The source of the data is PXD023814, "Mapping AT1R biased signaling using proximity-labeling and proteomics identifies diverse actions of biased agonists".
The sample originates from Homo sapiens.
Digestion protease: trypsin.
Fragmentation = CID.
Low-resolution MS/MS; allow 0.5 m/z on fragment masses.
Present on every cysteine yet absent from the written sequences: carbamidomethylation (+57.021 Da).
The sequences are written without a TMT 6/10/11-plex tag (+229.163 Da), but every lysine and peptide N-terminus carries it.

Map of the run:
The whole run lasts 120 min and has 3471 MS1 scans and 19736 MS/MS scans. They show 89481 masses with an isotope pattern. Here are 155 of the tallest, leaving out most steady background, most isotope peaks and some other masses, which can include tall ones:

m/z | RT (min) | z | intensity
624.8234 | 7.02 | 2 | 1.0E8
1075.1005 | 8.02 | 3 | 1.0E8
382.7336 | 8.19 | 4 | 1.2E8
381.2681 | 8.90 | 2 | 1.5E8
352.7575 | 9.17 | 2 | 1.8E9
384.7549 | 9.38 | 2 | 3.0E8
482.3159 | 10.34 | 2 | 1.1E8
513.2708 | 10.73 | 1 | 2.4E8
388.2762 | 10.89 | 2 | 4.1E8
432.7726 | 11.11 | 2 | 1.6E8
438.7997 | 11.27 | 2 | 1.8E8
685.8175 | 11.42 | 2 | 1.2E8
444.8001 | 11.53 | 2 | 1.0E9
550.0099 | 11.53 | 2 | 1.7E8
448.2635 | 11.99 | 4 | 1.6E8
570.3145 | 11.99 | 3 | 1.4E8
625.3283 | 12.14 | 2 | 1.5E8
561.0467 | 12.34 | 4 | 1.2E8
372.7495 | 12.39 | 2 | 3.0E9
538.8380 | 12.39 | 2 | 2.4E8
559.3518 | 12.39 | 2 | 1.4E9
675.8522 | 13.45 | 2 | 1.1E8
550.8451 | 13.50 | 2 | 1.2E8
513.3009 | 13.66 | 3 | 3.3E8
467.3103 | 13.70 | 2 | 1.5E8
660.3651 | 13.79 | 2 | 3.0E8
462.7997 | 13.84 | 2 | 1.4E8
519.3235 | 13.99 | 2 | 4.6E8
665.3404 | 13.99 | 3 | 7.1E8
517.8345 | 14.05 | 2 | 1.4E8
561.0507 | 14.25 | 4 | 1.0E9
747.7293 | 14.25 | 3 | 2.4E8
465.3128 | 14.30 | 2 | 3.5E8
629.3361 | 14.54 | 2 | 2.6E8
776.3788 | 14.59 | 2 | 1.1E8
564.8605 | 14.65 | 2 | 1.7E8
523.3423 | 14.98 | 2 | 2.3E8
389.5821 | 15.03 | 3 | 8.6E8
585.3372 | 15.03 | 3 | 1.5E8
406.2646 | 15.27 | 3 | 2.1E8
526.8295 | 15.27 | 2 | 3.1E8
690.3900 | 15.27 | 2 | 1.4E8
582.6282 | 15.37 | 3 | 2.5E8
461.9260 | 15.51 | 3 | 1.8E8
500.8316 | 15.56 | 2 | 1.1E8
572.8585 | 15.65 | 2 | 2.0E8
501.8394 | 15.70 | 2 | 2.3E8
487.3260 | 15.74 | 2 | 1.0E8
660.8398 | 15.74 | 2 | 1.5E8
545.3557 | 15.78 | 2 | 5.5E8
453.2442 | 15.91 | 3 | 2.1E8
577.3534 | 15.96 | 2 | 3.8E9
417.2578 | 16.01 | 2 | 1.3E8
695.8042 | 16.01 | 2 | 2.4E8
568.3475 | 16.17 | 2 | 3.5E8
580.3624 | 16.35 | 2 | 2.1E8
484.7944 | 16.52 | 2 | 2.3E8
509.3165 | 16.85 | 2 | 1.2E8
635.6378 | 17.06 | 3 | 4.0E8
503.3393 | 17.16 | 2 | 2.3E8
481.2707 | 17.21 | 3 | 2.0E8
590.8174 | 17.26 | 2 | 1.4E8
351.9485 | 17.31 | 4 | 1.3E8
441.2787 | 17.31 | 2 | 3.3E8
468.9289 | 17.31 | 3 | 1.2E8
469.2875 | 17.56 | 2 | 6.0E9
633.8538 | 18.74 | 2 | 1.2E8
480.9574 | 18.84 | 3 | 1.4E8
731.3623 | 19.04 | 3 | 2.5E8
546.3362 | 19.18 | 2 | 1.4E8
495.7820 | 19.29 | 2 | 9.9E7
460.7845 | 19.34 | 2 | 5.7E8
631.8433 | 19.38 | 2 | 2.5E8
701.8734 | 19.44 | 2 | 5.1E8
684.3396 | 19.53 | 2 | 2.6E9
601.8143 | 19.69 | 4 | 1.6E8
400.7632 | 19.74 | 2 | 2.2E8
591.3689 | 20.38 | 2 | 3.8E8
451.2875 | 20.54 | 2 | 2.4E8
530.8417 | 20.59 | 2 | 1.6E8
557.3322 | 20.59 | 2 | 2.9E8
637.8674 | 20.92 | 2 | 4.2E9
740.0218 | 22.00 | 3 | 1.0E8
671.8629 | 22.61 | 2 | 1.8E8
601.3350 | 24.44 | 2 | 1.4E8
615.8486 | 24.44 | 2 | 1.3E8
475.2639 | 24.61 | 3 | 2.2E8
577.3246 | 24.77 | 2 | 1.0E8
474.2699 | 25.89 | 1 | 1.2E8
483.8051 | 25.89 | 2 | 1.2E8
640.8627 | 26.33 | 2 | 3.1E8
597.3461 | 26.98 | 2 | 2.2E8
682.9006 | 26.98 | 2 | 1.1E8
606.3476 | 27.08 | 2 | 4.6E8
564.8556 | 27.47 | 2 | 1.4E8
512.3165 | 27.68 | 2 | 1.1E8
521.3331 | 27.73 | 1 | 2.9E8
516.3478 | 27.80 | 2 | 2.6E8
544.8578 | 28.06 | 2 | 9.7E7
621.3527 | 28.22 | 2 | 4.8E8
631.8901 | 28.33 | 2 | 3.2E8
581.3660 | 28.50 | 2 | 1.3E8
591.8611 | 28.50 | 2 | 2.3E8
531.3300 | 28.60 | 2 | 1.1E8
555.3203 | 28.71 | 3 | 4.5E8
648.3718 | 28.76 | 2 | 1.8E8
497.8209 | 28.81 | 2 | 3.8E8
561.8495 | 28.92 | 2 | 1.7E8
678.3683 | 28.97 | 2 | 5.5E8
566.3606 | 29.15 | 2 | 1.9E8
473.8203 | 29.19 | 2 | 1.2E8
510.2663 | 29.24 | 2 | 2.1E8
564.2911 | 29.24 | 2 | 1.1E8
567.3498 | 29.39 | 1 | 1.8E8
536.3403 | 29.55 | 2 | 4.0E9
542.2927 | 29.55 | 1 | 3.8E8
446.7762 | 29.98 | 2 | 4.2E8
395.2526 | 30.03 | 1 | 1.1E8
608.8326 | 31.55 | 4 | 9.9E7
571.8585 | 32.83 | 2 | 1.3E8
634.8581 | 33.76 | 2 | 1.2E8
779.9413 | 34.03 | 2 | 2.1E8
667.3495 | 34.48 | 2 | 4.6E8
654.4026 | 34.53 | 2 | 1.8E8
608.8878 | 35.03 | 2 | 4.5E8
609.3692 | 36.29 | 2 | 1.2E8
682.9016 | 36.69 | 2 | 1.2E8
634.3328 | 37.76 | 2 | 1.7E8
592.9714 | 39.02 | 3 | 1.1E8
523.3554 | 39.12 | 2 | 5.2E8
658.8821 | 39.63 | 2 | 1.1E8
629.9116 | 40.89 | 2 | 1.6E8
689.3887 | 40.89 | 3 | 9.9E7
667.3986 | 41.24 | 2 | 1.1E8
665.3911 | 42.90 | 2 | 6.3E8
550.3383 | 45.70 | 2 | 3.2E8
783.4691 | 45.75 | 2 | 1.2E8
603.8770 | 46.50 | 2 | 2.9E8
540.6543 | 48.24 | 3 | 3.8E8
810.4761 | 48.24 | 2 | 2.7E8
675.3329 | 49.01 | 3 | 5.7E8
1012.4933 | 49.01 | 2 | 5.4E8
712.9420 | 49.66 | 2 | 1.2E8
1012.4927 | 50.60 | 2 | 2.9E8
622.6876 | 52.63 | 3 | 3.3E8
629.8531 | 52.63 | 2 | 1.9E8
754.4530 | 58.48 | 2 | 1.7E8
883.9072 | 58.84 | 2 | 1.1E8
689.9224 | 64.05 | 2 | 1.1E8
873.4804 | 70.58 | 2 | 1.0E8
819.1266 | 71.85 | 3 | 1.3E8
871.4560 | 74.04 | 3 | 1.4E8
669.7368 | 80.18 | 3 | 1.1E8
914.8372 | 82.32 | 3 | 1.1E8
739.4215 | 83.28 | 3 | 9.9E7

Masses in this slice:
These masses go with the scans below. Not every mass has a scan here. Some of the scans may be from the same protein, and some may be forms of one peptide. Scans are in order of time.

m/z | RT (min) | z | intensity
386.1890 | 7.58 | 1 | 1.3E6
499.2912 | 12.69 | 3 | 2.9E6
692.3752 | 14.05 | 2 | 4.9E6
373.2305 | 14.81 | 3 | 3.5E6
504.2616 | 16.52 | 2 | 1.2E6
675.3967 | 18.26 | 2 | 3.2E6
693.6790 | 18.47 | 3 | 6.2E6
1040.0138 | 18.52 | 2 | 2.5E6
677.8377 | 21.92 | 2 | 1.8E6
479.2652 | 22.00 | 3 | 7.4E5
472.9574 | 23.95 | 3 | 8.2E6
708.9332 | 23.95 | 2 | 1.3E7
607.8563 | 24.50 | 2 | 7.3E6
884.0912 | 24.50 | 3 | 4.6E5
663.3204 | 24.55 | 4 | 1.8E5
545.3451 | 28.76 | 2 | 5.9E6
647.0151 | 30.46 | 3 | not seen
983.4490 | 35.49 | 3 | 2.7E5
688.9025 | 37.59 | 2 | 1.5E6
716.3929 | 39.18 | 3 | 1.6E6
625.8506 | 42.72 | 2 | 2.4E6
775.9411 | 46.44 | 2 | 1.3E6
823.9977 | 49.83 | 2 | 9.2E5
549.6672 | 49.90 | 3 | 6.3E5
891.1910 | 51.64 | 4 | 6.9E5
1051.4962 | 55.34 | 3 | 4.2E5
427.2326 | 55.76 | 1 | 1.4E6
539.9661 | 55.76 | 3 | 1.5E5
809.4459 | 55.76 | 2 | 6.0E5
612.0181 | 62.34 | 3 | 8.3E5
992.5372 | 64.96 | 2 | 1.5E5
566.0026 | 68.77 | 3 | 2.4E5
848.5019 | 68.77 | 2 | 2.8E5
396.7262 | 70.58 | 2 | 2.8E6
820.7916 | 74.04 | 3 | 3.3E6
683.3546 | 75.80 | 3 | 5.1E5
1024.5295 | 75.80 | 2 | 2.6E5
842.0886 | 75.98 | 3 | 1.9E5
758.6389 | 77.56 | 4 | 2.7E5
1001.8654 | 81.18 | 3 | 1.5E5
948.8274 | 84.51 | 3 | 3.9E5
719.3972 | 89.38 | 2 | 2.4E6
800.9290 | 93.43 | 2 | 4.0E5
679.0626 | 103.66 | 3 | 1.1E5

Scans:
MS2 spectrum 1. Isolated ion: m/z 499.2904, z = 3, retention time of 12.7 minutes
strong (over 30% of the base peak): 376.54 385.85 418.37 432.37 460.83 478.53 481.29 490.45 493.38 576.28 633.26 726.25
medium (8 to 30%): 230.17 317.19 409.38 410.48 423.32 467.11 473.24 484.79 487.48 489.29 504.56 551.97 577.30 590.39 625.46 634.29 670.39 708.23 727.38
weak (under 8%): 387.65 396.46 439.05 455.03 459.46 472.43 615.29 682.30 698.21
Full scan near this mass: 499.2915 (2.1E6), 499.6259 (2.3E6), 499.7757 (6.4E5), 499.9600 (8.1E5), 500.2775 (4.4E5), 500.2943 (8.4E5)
Best candidate: SPPGGTHGSLK (99%)
From: Adhesion G protein-coupled receptor L1 (ADGRL1, O94910)
Peak assignments: 489.29 is y2, 576.28 is y3, 633.26 is y4, 385.85 is y5 2+, 590.39 is y10 2+, 317.19 is b1, 625.46 is b5, 726.25 is b6, 432.37 is b7 2+, 460.83 is b8 2+, 504.56 is b9 2+, 615.29 is y4-H2O, 423.32 is b7-H2O 2+, 551.97 is b10-H2O 2+, 577.30 is y3 iso1, 634.29 is y4 iso1, 727.38 is b6 iso1

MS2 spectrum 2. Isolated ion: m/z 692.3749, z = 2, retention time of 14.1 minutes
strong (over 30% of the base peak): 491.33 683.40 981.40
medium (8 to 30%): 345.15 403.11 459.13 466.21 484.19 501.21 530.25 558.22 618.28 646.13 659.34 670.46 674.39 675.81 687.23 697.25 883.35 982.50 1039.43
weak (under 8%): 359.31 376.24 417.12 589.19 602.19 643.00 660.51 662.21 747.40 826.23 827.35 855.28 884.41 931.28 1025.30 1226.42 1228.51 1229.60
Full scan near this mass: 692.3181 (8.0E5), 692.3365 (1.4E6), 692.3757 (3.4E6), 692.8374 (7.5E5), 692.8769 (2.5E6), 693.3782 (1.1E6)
Best candidate: DNVEPVPTQR (98%)
From: Cell adhesion molecule-related/down-regulated by oncogenes (CDON, Q4KMG0)
Peak assignments: 501.21 is y4, 697.25 is y6, 826.23 is y7, 1039.43 is y9, 345.15 is b1, 459.13 is b2, 558.22 is b3, 687.23 is b4, 883.35 is b6, 484.19 is y4-NH3, 530.25 is a3, 659.34 is a4, 855.28 is a6, 683.40 is precursor-H2O 2+, 884.41 is b6 iso1

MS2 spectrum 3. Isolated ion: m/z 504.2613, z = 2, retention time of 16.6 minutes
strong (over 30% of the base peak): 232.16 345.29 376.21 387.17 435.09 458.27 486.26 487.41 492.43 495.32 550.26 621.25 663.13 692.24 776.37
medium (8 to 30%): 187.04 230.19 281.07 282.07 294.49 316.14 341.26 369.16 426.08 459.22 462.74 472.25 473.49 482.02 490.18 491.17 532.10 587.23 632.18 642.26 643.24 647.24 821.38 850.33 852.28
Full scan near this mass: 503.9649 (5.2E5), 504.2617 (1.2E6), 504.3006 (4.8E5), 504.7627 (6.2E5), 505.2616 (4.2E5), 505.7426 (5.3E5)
Best candidate: MPSSSGGR (90%)
From: Isoform 3 of Nucleoside diphosphate kinase 6 (NME6, O75414-3)
Peak assignments: 232.16 is y2, 376.21 is y4, 550.26 is y6, 647.24 is y7, 458.27 is b2, 632.18 is b4, 776.37 is b6, 495.32 is precursor-H2O 2+, 459.22 is b2 iso1

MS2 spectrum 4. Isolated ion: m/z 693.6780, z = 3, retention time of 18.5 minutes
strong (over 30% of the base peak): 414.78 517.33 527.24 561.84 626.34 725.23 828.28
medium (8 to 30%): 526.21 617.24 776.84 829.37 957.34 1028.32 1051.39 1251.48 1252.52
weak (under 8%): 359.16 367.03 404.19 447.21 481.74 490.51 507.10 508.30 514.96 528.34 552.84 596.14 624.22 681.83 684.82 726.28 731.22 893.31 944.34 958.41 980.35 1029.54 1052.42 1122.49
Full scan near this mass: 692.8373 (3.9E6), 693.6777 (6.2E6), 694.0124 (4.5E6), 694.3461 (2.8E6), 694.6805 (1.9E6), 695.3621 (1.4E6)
Best candidate: EPAPPN[+0.9840]GSAAEPPTEAASR (95%)
From: Paralemmin-1 (PALM, O75781)
Peak assignments: 404.19 is y4, 731.22 is y7, 828.28 is y8, 414.78 is y8 2+, 957.34 is y9, 1028.32 is y10, 776.84 is y16 2+, 359.16 is b1, 527.24 is b3, 624.22 is b4, 893.31 is b7, 980.35 is b8, 1051.39 is b9, 526.21 is b9 2+, 1122.49 is b10, 561.84 is b10 2+, 1251.48 is b11, 626.34 is b11 2+, 517.33 is b9-H2O 2+, 552.84 is b10-H2O 2+, 617.24 is b11-H2O 2+ or y6-NH3, 528.34 is b3 iso1, 829.37 is y8 iso1, 958.41 is y9 iso1, 1052.42 is b9 iso1, 1252.52 is b11 iso1

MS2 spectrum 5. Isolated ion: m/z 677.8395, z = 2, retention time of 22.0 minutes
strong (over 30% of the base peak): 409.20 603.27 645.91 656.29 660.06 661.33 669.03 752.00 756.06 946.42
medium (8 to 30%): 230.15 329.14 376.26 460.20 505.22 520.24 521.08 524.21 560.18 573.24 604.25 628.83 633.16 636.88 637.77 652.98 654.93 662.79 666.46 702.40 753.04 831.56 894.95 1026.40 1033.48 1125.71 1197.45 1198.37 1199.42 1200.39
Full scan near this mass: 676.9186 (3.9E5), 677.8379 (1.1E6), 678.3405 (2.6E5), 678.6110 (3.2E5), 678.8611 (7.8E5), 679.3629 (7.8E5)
Best candidate: TEIEEDSFR (99%)
From: Tumor necrosis factor receptor superfamily member 11A (TNFRSF11A, Q9Y6Q6)
Peak assignments: 409.20 is y3, 524.21 is y4, 460.20 is b2, 573.24 is b3, 702.40 is b4, 946.42 is b6, 1033.48 is b7, 669.03 is precursor-H2O 2+

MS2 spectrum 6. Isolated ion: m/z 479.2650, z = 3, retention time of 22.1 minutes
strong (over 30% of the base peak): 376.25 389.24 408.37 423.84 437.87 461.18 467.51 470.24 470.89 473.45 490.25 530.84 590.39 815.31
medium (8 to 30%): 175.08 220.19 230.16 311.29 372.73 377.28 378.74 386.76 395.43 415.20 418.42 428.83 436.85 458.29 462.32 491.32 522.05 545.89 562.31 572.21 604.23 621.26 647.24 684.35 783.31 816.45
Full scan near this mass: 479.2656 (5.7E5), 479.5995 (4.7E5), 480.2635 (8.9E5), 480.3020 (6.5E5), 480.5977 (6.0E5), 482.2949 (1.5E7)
Best candidate: CTVGPAMNK (99%)
From: Hepatocyte growth factor receptor (MET, P08581)
Peak assignments: 376.25 is y1, 490.25 is y2, 621.26 is y3, 311.29 is y3 2+, 395.43 is y5 2+, 423.84 is y6 2+, 590.39 is b3, 647.24 is b4, 372.73 is b5 2+, 815.31 is b6, 408.37 is b6 2+, 530.84 is b8 2+, 604.23 is y3-NH3, 572.21 is b3-H2O, 562.31 is a3, 377.28 is y1 iso1, 491.32 is y2 iso1, 816.45 is b6 iso1

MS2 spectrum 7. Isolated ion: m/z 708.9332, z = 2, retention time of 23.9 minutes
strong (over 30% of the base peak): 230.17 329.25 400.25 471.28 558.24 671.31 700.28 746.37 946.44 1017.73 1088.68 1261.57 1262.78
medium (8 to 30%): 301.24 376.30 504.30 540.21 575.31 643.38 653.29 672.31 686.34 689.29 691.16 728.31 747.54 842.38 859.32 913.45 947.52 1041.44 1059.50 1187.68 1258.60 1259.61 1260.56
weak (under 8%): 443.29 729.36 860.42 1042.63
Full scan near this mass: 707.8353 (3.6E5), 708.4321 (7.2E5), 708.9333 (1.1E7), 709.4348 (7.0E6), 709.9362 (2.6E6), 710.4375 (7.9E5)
Best candidate: VAASIGNAQK (99%)
From: PDZ and LIM domain protein 1 (PDLIM1, O00151)
Peak assignments: 376.30 is y1, 504.30 is y2, 575.31 is y3, 689.29 is y4, 746.37 is y5, 859.32 is y6, 946.44 is y7, 1017.73 is y8, 1088.68 is y9, 329.25 is b1, 400.25 is b2, 471.28 is b3, 558.24 is b4, 728.31 is b6, 842.38 is b7, 913.45 is b8, 1041.44 is b9, 540.21 is b4-H2O, 653.29 is b5-H2O, 301.24 is a1, 443.29 is a3, 643.38 is a5, 671.31 is b5 or y4-H2O, 700.28 is precursor-H2O 2+, 747.54 is y5 iso1, 860.42 is y6 iso1, 947.52 is y7 iso1, 1042.63 is b9 iso1

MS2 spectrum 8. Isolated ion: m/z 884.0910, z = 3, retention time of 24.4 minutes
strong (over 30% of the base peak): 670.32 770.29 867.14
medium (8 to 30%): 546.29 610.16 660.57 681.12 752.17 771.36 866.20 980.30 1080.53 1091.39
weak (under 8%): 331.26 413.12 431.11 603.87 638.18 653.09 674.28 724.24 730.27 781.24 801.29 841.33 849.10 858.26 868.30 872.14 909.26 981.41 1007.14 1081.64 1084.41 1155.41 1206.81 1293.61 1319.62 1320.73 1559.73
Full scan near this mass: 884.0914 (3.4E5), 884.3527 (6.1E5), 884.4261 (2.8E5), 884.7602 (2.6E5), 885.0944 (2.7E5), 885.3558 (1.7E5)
Best candidate: EENQAGPEATTSDPQDLDM[+15.9949]K (99%)
From: Paralemmin-1 (PALM, O75781)
Peak assignments: 638.18 is y3, 866.20 is y5, 1091.39 is y7, 546.29 is y7 2+, 603.87 is y8 2+, 1293.61 is y9, 730.27 is b4, 801.29 is b5, 858.26 is b6, 1084.41 is b8, 1155.41 is b9, 1559.73 is b13, 841.33 is b6-NH3, 670.32 is b11-H2O 2+

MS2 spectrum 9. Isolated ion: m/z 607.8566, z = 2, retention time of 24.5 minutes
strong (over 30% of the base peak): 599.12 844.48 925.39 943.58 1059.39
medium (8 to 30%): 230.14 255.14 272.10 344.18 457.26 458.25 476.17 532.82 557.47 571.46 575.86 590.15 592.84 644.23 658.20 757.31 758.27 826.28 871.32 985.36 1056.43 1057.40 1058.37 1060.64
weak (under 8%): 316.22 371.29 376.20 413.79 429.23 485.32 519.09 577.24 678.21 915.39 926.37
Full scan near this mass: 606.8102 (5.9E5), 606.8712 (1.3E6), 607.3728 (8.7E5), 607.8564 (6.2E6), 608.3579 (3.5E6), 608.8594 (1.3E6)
Best candidate: NLNSVSVPR (99%)
From: Hepatocyte growth factor receptor (MET, P08581)
Peak assignments: 272.10 is y2, 371.29 is y3, 557.47 is y5, 644.23 is y6, 758.27 is y7, 871.32 is y8, 344.18 is b1, 457.26 is b2, 571.46 is b3, 658.20 is b4, 757.31 is b5, 844.48 is b6, 943.58 is b7, 255.14 is y2-NH3, 826.28 is b6-H2O, 925.39 is b7-H2O, 316.22 is a1, 429.23 is a2, 915.39 is a7, 599.12 is precursor-H2O 2+

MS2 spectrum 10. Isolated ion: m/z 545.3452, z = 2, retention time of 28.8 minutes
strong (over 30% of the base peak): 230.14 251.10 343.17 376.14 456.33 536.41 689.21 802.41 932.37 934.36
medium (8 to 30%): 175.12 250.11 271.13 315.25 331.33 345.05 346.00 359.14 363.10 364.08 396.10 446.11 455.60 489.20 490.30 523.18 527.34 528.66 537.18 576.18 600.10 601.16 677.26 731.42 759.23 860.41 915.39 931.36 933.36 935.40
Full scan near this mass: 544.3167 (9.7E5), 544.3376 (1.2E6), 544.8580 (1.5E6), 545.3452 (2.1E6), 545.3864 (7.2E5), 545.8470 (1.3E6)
Best candidate: TSASIILR (80%)
From: T-complex protein 1 subunit alpha (TCP1, P17987), if the peptide is right
Peak assignments: 175.12 is y1, 601.16 is y5, 759.23 is y7, 489.20 is b3, 576.18 is b4, 689.21 is b5, 802.41 is b6, 915.39 is b7, 536.41 is precursor-H2O 2+

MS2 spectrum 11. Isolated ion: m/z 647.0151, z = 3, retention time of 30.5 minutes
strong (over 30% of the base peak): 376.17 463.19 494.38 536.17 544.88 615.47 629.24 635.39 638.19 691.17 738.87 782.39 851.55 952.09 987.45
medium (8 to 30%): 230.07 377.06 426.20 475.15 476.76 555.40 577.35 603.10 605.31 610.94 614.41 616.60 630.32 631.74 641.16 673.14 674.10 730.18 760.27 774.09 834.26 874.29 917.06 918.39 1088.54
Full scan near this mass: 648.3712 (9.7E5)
Best candidate: ATGTLSNLTCNNSK (99%)
From: Junction plakoglobin (JUP, P14923)
Peak assignments: 376.17 is y1, 463.19 is y2, 577.35 is y3, 691.17 is y4, 851.55 is y5, 426.20 is y5 2+, 952.09 is y6, 476.76 is y6 2+, 230.07 is b3 2+, 760.27 is b6, 874.29 is b7, 987.45 is b8, 494.38 is b8 2+, 1088.54 is b9, 544.88 is b9 2+, 738.87 is b12 2+, 782.39 is b13 2+, 834.26 is y5-NH3, 641.16 is precursor-H2O 3+, 377.06 is y1 iso1

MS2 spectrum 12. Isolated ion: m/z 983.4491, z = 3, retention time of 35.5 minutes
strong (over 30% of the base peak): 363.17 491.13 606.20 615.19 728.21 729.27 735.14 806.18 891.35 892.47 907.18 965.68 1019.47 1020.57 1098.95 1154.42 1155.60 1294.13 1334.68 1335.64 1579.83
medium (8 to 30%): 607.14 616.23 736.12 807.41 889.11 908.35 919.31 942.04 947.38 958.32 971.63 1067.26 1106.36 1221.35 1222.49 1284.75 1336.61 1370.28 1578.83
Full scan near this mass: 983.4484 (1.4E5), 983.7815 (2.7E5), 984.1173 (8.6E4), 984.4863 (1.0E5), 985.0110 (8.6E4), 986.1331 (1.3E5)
Best candidate: AQSVLYQSDLDESESCTAEDGATSR (99%)
From: Adhesion G protein-coupled receptor L1 (ADGRL1, O94910)
Peak assignments: 363.17 is y3, 491.13 is y5, 606.20 is y6, 735.14 is y7, 806.18 is y8, 907.18 is y9, 1067.26 is y10, 1154.42 is y11, 1370.28 is y13, 965.68 is y18 2+, 615.19 is b4, 728.21 is b5, 891.35 is b6, 1019.47 is b7, 1106.36 is b8, 1221.35 is b9, 1334.68 is b10, 1578.83 is b12, 1284.75 is b22-H2O 2+, 889.11 is b14-H2O 2+ or y9-H2O, 607.14 is y6 iso1, 616.23 is b4 iso1, 729.27 is b5 iso1, 736.12 is y7 iso1, 892.47 is b6 iso1, 908.35 is y9 iso1, 1020.57 is b7 iso1, 1155.60 is y11 iso1, 1222.49 is b9 iso1

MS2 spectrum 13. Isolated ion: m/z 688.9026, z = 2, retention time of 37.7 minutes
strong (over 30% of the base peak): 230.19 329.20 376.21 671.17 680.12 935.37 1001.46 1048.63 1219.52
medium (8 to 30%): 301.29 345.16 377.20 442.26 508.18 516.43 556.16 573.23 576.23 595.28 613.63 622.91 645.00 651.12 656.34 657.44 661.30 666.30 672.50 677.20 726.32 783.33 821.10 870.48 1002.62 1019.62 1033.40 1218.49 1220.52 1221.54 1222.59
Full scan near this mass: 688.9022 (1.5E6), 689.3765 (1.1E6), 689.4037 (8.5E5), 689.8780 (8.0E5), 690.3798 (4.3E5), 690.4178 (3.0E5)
Best candidate: VLNGICDK (99%)
From: CNK3/IPCEF1 fusion protein (CNK3/IPCEF1, G9CGD6) (or a close relative)
Peak assignments: 376.21 is y1, 651.12 is y3, 935.37 is y6, 1048.63 is y7, 329.20 is b1, 442.26 is b2, 556.16 is b3, 726.32 is b5, 1001.46 is b7, 595.28 is b4-H2O, 301.29 is a1, 680.12 is precursor-H2O 2+, 377.20 is y1 iso1, 1002.62 is b7 iso1

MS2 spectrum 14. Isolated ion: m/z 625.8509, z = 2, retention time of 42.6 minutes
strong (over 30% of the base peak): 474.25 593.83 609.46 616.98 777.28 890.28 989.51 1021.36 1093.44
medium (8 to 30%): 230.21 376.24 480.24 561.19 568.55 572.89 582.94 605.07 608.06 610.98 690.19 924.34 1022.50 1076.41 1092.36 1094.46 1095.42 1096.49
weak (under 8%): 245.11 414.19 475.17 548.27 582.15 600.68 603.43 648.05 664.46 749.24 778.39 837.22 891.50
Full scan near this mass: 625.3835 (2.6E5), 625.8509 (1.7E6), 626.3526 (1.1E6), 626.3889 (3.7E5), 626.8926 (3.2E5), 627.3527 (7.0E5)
Best candidate: PSFSELVSR (99%)
From: Hepatocyte growth factor receptor (MET, P08581)
Peak assignments: 474.25 is y4, 603.43 is y5, 690.19 is y6, 837.22 is y7, 924.34 is y8, 414.19 is b2, 561.19 is b3, 648.05 is b4, 777.28 is b5, 890.28 is b6, 989.51 is b7, 1076.41 is b8, 245.11 is y2-NH3, 749.24 is a5, 616.98 is precursor-H2O 2+, 475.17 is y4 iso1, 778.39 is b5 iso1

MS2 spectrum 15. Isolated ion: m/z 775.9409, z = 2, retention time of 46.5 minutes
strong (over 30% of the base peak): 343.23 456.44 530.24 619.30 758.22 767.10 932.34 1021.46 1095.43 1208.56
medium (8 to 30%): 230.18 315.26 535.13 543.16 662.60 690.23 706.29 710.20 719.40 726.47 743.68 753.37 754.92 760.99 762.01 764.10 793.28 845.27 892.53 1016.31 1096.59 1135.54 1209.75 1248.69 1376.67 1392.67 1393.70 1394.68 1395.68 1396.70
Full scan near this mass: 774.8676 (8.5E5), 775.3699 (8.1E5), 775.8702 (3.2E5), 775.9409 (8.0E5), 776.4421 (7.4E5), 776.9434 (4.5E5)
Best candidate: LLYSSVENIQR (99%)
From: Junction plakoglobin (JUP, P14923)
Peak assignments: 530.24 is y4, 758.22 is y6, 845.27 is y7, 932.34 is y8, 1095.43 is y9, 1208.56 is y10, 343.23 is b1, 456.44 is b2, 619.30 is b3, 706.29 is b4, 793.28 is b5, 892.53 is b6, 1021.46 is b7, 1135.54 is b8, 1248.69 is b9, 1376.67 is b10, 315.26 is a1, 767.10 is precursor-H2O 2+, 1096.59 is y9 iso1, 1209.75 is y10 iso1

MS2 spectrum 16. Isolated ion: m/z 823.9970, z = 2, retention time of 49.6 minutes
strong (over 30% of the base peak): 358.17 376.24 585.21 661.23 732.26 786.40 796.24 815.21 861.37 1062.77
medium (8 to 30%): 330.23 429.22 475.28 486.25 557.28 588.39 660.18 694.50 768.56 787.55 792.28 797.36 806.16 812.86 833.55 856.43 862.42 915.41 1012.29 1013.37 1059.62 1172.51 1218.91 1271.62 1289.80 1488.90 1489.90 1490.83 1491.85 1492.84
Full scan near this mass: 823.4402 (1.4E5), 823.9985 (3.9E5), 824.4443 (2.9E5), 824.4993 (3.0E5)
Best candidate: QAGVFEPTIVK (99%)
From: T-complex protein 1 subunit alpha (TCP1, P17987)
Peak assignments: 376.24 is y1, 475.28 is y2, 588.39 is y3, 786.40 is y5, 915.41 is y6, 1062.77 is y7, 1218.91 is y9, 1289.80 is y10, 358.17 is b1, 429.22 is b2, 486.25 is b3, 585.21 is b4, 732.26 is b5, 861.37 is b6, 1059.62 is b8, 1172.51 is b9, 1271.62 is b10, 330.23 is a1, 557.28 is a4, 815.21 is precursor-H2O 2+, 787.55 is y5 iso1, 862.42 is b6 iso1

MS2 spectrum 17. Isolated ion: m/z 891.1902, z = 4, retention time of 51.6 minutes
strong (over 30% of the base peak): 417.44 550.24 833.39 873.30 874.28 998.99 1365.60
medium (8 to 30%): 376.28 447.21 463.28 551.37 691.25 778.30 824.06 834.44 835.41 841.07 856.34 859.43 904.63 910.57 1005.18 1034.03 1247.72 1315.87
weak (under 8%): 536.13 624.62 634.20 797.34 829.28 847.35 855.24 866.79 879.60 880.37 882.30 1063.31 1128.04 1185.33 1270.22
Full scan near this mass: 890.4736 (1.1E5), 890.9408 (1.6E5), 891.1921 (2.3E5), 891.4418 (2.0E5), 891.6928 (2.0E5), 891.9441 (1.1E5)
Best candidate: VTEWQQTYTYDSGIHSGANTCVPSVSSK selected as M+1 (55%)
From: Junction plakoglobin (JUP, P14923), if the peptide is right
Peak assignments: 376.28 is y1, 463.28 is y2, 550.24 is y3, 833.39 is y6, 417.44 is y6 2+, 873.30 is b5, 1063.31 is b16 2+, 855.24 is b5-H2O, 856.34 is b5-NH3, 551.37 is y3 iso1, 834.44 is y6 iso1

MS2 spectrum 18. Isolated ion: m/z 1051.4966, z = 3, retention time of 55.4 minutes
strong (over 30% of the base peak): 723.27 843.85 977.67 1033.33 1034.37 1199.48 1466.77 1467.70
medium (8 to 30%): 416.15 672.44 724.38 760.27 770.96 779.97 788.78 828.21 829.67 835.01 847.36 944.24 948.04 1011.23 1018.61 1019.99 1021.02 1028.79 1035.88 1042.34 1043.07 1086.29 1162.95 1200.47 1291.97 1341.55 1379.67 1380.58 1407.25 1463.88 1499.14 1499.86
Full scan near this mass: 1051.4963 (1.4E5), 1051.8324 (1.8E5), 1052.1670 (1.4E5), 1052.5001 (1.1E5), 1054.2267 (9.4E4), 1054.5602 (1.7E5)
Best candidate: ADSQEPSHFDSQQPAVLEEEEVMIAH (99%)
From: Zinc transporter ZIP6 (SLC39A6, Q13433)
Peak assignments: 828.21 is y7, 1086.29 is y9, 1199.48 is y10, 1466.77 is y13, 416.15 is b2, 760.27 is b5, 944.24 is b7, 672.44 is b10 2+, 779.97 is b12 2+, 843.85 is b13 2+, 977.67 is b16 2+, 1162.95 is b19 2+, 1291.97 is b21 2+, 1341.55 is b22 2+, 1407.25 is b23 2+, 1463.88 is b24 2+, 1499.14 is b25 2+, 788.78 is y14-H2O 2+, 835.01 is b13-H2O 2+, 1200.47 is y10 iso1, 1467.70 is y13 iso1

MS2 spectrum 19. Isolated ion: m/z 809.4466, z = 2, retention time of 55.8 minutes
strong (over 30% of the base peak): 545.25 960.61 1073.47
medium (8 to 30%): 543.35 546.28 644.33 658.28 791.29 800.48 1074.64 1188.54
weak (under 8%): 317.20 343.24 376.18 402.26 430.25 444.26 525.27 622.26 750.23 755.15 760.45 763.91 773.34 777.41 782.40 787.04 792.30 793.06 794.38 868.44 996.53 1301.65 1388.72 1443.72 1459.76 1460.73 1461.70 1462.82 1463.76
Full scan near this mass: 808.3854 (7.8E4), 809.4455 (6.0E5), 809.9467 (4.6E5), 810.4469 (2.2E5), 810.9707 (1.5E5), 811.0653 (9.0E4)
Best candidate: SIDLPIQSSLCR (99%)
From: Heat shock 70 kDa protein 4L (HSPA4L, O95757)
Peak assignments: 622.26 is y5, 750.23 is y6, 960.61 is y8, 1073.47 is y9, 1188.54 is y10, 1301.65 is y11, 317.20 is b1, 430.25 is b2, 545.25 is b3, 658.28 is b4, 868.44 is b6, 996.53 is b7, 1443.72 is b11, 402.26 is a2, 800.48 is precursor-H2O 2+, 546.28 is b3 iso1, 1074.64 is y9 iso1

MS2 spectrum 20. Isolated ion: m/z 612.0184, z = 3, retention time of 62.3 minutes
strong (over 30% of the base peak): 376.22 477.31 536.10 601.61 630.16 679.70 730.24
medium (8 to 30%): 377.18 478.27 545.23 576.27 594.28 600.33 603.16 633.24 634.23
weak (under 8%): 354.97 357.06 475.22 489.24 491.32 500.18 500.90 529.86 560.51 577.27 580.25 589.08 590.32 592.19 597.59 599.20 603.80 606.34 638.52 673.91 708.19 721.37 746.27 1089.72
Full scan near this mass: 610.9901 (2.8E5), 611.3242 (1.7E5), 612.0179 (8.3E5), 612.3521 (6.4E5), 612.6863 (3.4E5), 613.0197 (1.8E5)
Best candidate: MTPEDLTAIGVTK (99%)
From: Caskin-2 (CASKIN2, Q8WXE0) (or a close relative)
Peak assignments: 376.22 is y1, 477.31 is y2, 576.27 is y3, 633.24 is y4, 746.27 is y5, 638.52 is y10 2+, 545.23 is b8 2+, 601.61 is b9 2+, 630.16 is b10 2+, 679.70 is b11 2+, 730.24 is b12 2+, 500.18 is b7-H2O 2+, 536.10 is b8-H2O 2+, 377.18 is y1 iso1, 478.27 is y2 iso1, 577.27 is y3 iso1

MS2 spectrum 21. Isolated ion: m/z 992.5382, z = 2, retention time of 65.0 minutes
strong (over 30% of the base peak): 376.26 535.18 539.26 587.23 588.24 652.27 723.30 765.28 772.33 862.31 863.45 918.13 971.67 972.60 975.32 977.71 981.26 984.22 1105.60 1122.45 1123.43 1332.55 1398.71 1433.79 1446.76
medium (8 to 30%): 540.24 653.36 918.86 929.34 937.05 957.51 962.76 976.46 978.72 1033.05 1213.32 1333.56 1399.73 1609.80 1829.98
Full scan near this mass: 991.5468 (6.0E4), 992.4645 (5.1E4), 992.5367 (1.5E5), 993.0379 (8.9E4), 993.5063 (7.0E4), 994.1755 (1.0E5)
Best candidate: ELDNFCNPIIYK (99%)
From: Heat shock 70 kDa protein 4L (HSPA4L, O95757)
Peak assignments: 376.26 is y1, 539.26 is y2, 652.27 is y3, 765.28 is y4, 862.31 is y5, 587.23 is b3, 1122.45 is b7, 1332.55 is b9, 540.24 is y2 iso1, 588.24 is b3 iso1, 1333.56 is b9 iso1

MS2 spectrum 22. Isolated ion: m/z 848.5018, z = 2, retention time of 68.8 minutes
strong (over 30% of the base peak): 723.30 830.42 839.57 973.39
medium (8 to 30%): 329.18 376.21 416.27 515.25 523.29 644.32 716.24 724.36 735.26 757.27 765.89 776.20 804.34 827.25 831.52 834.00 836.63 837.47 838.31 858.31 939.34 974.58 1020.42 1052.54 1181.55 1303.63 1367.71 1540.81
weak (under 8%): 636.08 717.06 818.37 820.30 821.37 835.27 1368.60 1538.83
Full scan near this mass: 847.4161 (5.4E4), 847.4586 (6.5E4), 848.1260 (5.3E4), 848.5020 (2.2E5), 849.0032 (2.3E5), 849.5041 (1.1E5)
Best candidate: VSVELTN[+0.9840]SLFK (99%)
From: Junction plakoglobin (JUP, P14923)
Peak assignments: 376.21 is y1, 523.29 is y2, 723.30 is y4, 838.31 is y5, 939.34 is y6, 1052.54 is y7, 1181.55 is y8, 1367.71 is y10, 329.18 is b1, 416.27 is b2, 515.25 is b3, 644.32 is b4, 757.27 is b5, 858.31 is b6, 973.39 is b7, 820.30 is y5-H2O, 821.37 is y5-NH3, 1303.63 is b10-NH3, 830.42 is a6, 839.57 is precursor-H2O 2+, 724.36 is y4 iso1, 974.58 is b7 iso1, 1368.60 is y10 iso1

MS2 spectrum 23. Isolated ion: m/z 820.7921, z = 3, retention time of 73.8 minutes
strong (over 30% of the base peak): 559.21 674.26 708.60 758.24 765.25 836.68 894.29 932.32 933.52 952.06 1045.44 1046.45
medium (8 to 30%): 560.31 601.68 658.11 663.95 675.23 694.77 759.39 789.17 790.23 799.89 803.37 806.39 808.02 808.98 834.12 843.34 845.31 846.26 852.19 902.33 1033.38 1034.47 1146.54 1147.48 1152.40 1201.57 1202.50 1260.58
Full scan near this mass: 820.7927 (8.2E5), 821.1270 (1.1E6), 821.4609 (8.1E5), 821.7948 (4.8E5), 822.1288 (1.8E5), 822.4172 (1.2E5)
Best candidate: unknown

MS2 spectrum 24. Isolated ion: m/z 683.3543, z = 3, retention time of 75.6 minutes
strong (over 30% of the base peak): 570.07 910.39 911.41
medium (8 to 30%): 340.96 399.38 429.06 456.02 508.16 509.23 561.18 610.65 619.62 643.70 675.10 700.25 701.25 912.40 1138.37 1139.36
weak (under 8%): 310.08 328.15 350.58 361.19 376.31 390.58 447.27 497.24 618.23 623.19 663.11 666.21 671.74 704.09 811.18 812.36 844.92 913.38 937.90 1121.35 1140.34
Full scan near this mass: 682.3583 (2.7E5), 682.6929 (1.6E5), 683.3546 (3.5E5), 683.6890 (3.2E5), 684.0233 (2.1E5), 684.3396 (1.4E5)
Best candidate: IATQGPLPETMGDFWR (99%)
From: Receptor-type tyrosine-protein phosphatase F (PTPRF, P10586)
Peak assignments: 361.19 is y2, 508.16 is y3, 623.19 is y4, 340.96 is y5 2+, 811.18 is y6, 1138.37 is y9, 570.07 is y9 2+, 675.10 is y11 2+, 700.25 is b5, 399.38 is b6 2+, 910.39 is b7, 619.62 is b10 2+, 663.11 is y5-NH3, 1121.35 is y9-NH3, 497.24 is b3-H2O, 561.18 is y9-NH3 2+ or y9-H2O 2+, 701.25 is b5 iso1

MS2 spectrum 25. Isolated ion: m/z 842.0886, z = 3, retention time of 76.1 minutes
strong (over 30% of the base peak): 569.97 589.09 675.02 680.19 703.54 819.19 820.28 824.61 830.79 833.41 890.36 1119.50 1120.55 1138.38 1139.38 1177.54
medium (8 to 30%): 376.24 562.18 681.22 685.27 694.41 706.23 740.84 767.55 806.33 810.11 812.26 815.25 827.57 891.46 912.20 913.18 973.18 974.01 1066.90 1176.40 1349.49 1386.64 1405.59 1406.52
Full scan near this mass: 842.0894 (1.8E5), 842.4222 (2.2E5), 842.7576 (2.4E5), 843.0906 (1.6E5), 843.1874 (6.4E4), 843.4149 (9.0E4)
Compared with scan 24, the neutral mass is about 476.20 Da heavier. The peaks in common include that scan's y9 and y11 2+. Moved by the same mass: scan 24's b5 to 1176.40 (b9 here), b7 to 1386.64 (b11 here).
Best candidate: QNAYIATQGPLPETMGDFWR (90%)
From: Receptor-type tyrosine-protein phosphatase F (PTPRF, P10586)
Peak assignments: 680.19 is y5, 912.20 is y7, 1138.38 is y9, 675.02 is y11 2+, 1405.59 is y12, 703.54 is y12 2+, 767.55 is y13 2+, 706.23 is b4, 890.36 is b6, 1119.50 is b8, 1176.40 is b9, 1386.64 is b11, 685.27 is b11-H2O 2+ or b11-NH3 2+, 891.46 is b6 iso1

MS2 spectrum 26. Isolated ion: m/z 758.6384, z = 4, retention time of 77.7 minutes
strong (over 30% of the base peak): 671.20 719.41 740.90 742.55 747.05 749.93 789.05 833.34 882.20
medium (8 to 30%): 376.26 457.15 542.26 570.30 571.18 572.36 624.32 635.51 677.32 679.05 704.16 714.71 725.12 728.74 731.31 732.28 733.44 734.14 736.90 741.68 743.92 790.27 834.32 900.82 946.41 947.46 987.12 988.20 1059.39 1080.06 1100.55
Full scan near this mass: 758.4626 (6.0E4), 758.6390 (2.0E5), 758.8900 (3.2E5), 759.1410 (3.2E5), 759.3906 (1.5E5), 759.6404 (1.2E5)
Best candidate: INFQTPGMLSHPPIPIADMAEHTER (99%)
From: a variant or close relative of Receptor-type tyrosine-protein phosphatase F (PTPRF, P10586)
Peak assignments: 542.26 is y4, 671.20 is y5, 988.20 is y8, 1059.39 is y9, 789.05 is y14 2+, 900.82 is y16 2+, 457.15 is b2, 732.28 is b4, 833.34 is b5, 728.74 is b11 2+, 882.20 is b14 2+, 987.12 is b16 2+, 1080.06 is b18 2+, 731.31 is y13-H2O 2+, 834.32 is b5 iso1

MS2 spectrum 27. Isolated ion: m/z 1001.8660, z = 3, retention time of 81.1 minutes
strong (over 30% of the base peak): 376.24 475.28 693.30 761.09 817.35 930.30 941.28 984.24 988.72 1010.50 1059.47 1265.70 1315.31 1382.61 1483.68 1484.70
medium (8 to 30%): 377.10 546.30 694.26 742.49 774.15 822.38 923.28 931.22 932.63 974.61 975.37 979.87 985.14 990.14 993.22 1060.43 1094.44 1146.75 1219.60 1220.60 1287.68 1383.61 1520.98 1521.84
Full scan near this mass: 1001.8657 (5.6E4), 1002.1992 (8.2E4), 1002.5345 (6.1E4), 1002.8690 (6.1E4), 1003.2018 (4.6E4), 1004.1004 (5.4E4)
Best candidate: SVSNSILECYTPAQTISTEFAVK (99%)
From: Hepatocyte growth factor receptor (MET, P08581)
Peak assignments: 376.24 is y1, 475.28 is y2, 546.30 is y3, 693.30 is y4, 822.38 is y5, 1010.50 is y7, 761.09 is y12 2+, 1094.44 is y17 2+, 817.35 is b6, 1059.47 is b8, 1219.60 is b9, 1382.61 is b10, 1483.68 is b11, 742.49 is b11 2+, 941.28 is b15 2+, 988.72 is b16-H2O 2+, 1220.60 is b20-H2O 2+, 377.10 is y1 iso1, 694.26 is y4 iso1, 1060.43 is b8 iso1, 1383.61 is b10 iso1

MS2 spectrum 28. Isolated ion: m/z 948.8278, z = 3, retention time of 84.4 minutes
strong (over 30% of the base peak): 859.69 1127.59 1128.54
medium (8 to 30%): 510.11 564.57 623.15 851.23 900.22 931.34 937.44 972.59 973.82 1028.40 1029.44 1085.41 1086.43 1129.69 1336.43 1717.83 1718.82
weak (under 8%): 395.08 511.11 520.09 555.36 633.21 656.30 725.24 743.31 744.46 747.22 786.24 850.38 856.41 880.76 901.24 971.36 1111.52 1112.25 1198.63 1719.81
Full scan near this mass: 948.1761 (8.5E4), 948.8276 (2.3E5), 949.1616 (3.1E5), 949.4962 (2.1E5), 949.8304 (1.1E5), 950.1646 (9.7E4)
Best candidate: VILTSIDGVPGSDYINANYIDGYR (99%)
From: Receptor-type tyrosine-protein phosphatase F (PTPRF, P10586)
Peak assignments: 395.08 is y3, 510.11 is y4, 623.15 is y5, 786.24 is y6, 900.22 is y7, 1085.41 is y9, 1198.63 is y10, 1717.83 is y15, 859.69 is y15 2+, 555.36 is b3, 656.30 is b4, 743.31 is b5, 856.41 is b6, 1028.40 is b8, 1127.59 is b9, 564.57 is b9 2+, 880.76 is b15 2+, 1111.52 is b19 2+, 850.38 is y15-H2O 2+, 725.24 is b5-H2O, 937.44 is y17 2+ or b16 2+, 511.11 is y4 iso1, 901.24 is y7 iso1, 1029.44 is b8 iso1, 1086.43 is y9 iso1

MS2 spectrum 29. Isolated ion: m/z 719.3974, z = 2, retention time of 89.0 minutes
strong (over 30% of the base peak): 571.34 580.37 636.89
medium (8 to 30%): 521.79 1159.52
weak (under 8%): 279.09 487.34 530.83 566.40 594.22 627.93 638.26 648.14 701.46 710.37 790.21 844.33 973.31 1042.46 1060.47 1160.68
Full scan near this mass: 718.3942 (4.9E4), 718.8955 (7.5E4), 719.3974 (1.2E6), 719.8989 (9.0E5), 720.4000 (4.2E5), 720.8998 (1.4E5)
Best candidate: MLSSPVESVLF (90%)
From: Junction plakoglobin (JUP, P14923)
Peak assignments: 279.09 is y2, 594.22 is y5, 648.14 is b4, 844.33 is b6, 973.31 is b7, 1060.47 is b8, 1159.52 is b9, 1042.46 is b8-H2O, 710.37 is precursor-H2O 2+, 1160.68 is b9 iso1

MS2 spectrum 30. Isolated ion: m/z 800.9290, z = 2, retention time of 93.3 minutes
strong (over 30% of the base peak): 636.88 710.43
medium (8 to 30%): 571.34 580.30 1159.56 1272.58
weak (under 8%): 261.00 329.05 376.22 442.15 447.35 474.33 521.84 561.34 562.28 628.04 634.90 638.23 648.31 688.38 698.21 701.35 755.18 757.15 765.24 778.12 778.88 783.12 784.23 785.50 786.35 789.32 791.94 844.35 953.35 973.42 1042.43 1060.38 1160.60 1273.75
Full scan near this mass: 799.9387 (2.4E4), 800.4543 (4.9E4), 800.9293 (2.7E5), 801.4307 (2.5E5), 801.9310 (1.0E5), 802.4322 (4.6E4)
Against scan 29, the neutral mass is about 163.06 Da heavier. Shared peaks include scan 29's b4, b6, b7, b8 and b9. Shifted by that mass: that scan's y2 to 442.15 (y3 here), y5 to 757.15 (y6 here).
Best candidate: MLSSPVESVLFY (90%)
From: Junction plakoglobin (JUP, P14923)
Peak assignments: 329.05 is y2, 442.15 is y3, 757.15 is y6, 953.35 is y8, 648.31 is b4, 844.35 is b6, 973.42 is b7, 1060.38 is b8, 1159.56 is b9, 1272.58 is b10, 1042.43 is b8-H2O, 791.94 is precursor-H2O 2+, 1160.60 is b9 iso1, 1273.75 is b10 iso1

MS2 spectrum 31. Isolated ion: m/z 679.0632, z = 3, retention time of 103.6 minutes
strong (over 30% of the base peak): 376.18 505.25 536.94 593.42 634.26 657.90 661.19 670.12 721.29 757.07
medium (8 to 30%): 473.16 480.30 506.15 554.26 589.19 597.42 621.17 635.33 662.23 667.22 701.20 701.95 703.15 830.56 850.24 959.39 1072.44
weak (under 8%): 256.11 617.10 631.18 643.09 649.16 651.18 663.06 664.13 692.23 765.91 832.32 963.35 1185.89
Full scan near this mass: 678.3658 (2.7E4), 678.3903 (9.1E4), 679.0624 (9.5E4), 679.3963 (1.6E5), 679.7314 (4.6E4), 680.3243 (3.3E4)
Best candidate: FLVLQEILESEEK (99%)
From: PDZ and LIM domain protein 1 (PDLIM1, O00151)
Peak assignments: 376.18 is y1, 505.25 is y2, 634.26 is y3, 721.29 is y4, 850.24 is y5, 963.35 is y6, 667.22 is y9 2+, 589.19 is b3, 959.39 is b6, 480.30 is b6 2+, 1072.44 is b7, 536.94 is b7 2+, 1185.89 is b8, 593.42 is b8 2+, 657.90 is b9 2+, 701.20 is b10 2+, 765.91 is b11 2+, 617.10 is y3-NH3, 703.15 is y4-H2O, 832.32 is y5-H2O, 692.23 is b10-H2O 2+, 757.07 is b11-H2O 2+, 473.16 is y6-H2O 2+ or b2-NH3, 830.56 is b12 2+ or b5, 506.15 is y2 iso1, 635.33 is y3 iso1

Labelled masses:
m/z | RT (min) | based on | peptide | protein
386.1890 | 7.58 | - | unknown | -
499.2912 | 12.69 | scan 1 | SPPGGTHGSLK | ADGRL1
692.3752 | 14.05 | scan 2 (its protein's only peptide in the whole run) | DNVEPVPTQR | CDON (rests on one peptide)
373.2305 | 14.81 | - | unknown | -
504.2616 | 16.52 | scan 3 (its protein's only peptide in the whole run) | MPSSSGGR | NME6 (rests on one peptide)
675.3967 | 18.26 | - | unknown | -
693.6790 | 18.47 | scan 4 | EPAPPN[+0.9840]GSAAEPPTEAASR | PALM
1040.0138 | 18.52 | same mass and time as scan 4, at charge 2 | EPAPPN[+0.9840]GSAAEPPTEAASR | PALM
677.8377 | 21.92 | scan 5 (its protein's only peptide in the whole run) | TEIEEDSFR | TNFRSF11A (rests on one peptide)
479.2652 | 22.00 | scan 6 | CTVGPAMNK | MET
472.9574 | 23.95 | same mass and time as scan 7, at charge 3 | VAASIGNAQK | PDLIM1
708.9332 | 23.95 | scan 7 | VAASIGNAQK | PDLIM1
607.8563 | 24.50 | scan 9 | NLNSVSVPR | MET
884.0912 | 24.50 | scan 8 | EENQAGPEATTSDPQDLDM[+15.9949]K | PALM
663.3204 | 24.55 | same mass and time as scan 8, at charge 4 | EENQAGPEATTSDPQDLDM[+15.9949]K | PALM
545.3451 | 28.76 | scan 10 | TSASIILR (uncertain) | TCP1, if the peptide is right
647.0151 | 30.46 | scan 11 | ATGTLSNLTCNNSK | JUP
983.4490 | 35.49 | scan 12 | AQSVLYQSDLDESESCTAEDGATSR | ADGRL1
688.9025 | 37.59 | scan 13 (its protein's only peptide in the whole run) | VLNGICDK | CNK3/IPCEF1 (or a close relative) (rests on one peptide)
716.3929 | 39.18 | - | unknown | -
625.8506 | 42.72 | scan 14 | PSFSELVSR | MET
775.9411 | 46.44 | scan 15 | LLYSSVENIQR | JUP
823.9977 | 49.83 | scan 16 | QAGVFEPTIVK | TCP1
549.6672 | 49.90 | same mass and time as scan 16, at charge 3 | QAGVFEPTIVK | TCP1
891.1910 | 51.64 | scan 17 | VTEWQQTYTYDSGIHSGANTCVPSVSSK selected as M+1 (uncertain) | JUP, if the peptide is right
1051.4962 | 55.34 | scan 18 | ADSQEPSHFDSQQPAVLEEEEVMIAH | SLC39A6
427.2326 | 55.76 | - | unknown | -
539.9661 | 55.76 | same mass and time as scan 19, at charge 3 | SIDLPIQSSLCR | HSPA4L
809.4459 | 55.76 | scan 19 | SIDLPIQSSLCR | HSPA4L
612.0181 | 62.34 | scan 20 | MTPEDLTAIGVTK | CASKIN2 (or a close relative)
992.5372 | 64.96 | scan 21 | ELDNFCNPIIYK | HSPA4L
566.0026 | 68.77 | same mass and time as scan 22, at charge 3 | VSVELTN[+0.9840]SLFK | JUP
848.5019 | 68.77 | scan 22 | VSVELTN[+0.9840]SLFK | JUP
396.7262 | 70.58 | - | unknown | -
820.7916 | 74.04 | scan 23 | unknown | -
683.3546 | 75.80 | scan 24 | IATQGPLPETMGDFWR | PTPRF
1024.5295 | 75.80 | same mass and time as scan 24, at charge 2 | IATQGPLPETMGDFWR | PTPRF
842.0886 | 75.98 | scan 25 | QNAYIATQGPLPETMGDFWR | PTPRF
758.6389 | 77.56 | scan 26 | INFQTPGMLSHPPIPIADMAEHTER | a variant or close relative of PTPRF
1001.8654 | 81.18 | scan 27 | SVSNSILECYTPAQTISTEFAVK | MET
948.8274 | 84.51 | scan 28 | VILTSIDGVPGSDYINANYIDGYR | PTPRF
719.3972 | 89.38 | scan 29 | MLSSPVESVLF | JUP
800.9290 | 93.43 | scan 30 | MLSSPVESVLFY | JUP
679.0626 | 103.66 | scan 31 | FLVLQEILESEEK | PDLIM1

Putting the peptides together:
- Scans 1 and 12: 2 peptides of Adhesion G protein-coupled receptor L1 (ADGRL1, O94910). These scans cover residues 1121-1131 and 1349-1373 of its 1474 residues.
- Scans 4 and 8: 2 peptides of Paralemmin-1 (PALM, O75781). These scans cover residues 339-377 of its 387 residues.
- Scans 6, 9, 14 and 27: 4 peptides of Hepatocyte growth factor receptor (MET, P08581). These scans cover residues 624-632, 701-723, 766-774 and 1328-1336 of its 1390 residues.
- Scans 7 and 31: 2 peptides of PDZ and LIM domain protein 1 (PDLIM1, O00151). These scans cover residues 216-228 and 247-256 of its 329 residues.
- Scans 11, 15, 22, 29 and 30: 5 peptides of Junction plakoglobin (JUP, P14923). These scans cover residues 234-245, 411-424, 592-602 and 664-674 of its 745 residues. Scan 17 may belong here too.
- Scans 19 and 21: 2 peptides of Heat shock 70 kDa protein 4L (HSPA4L, O95757). These scans cover residues 579-590 and 777-788 of its 839 residues.
- Scans 24, 25, 26 and 28: 4 peptides of Receptor-type tyrosine-protein phosphatase F (PTPRF, P10586) or of its close relatives.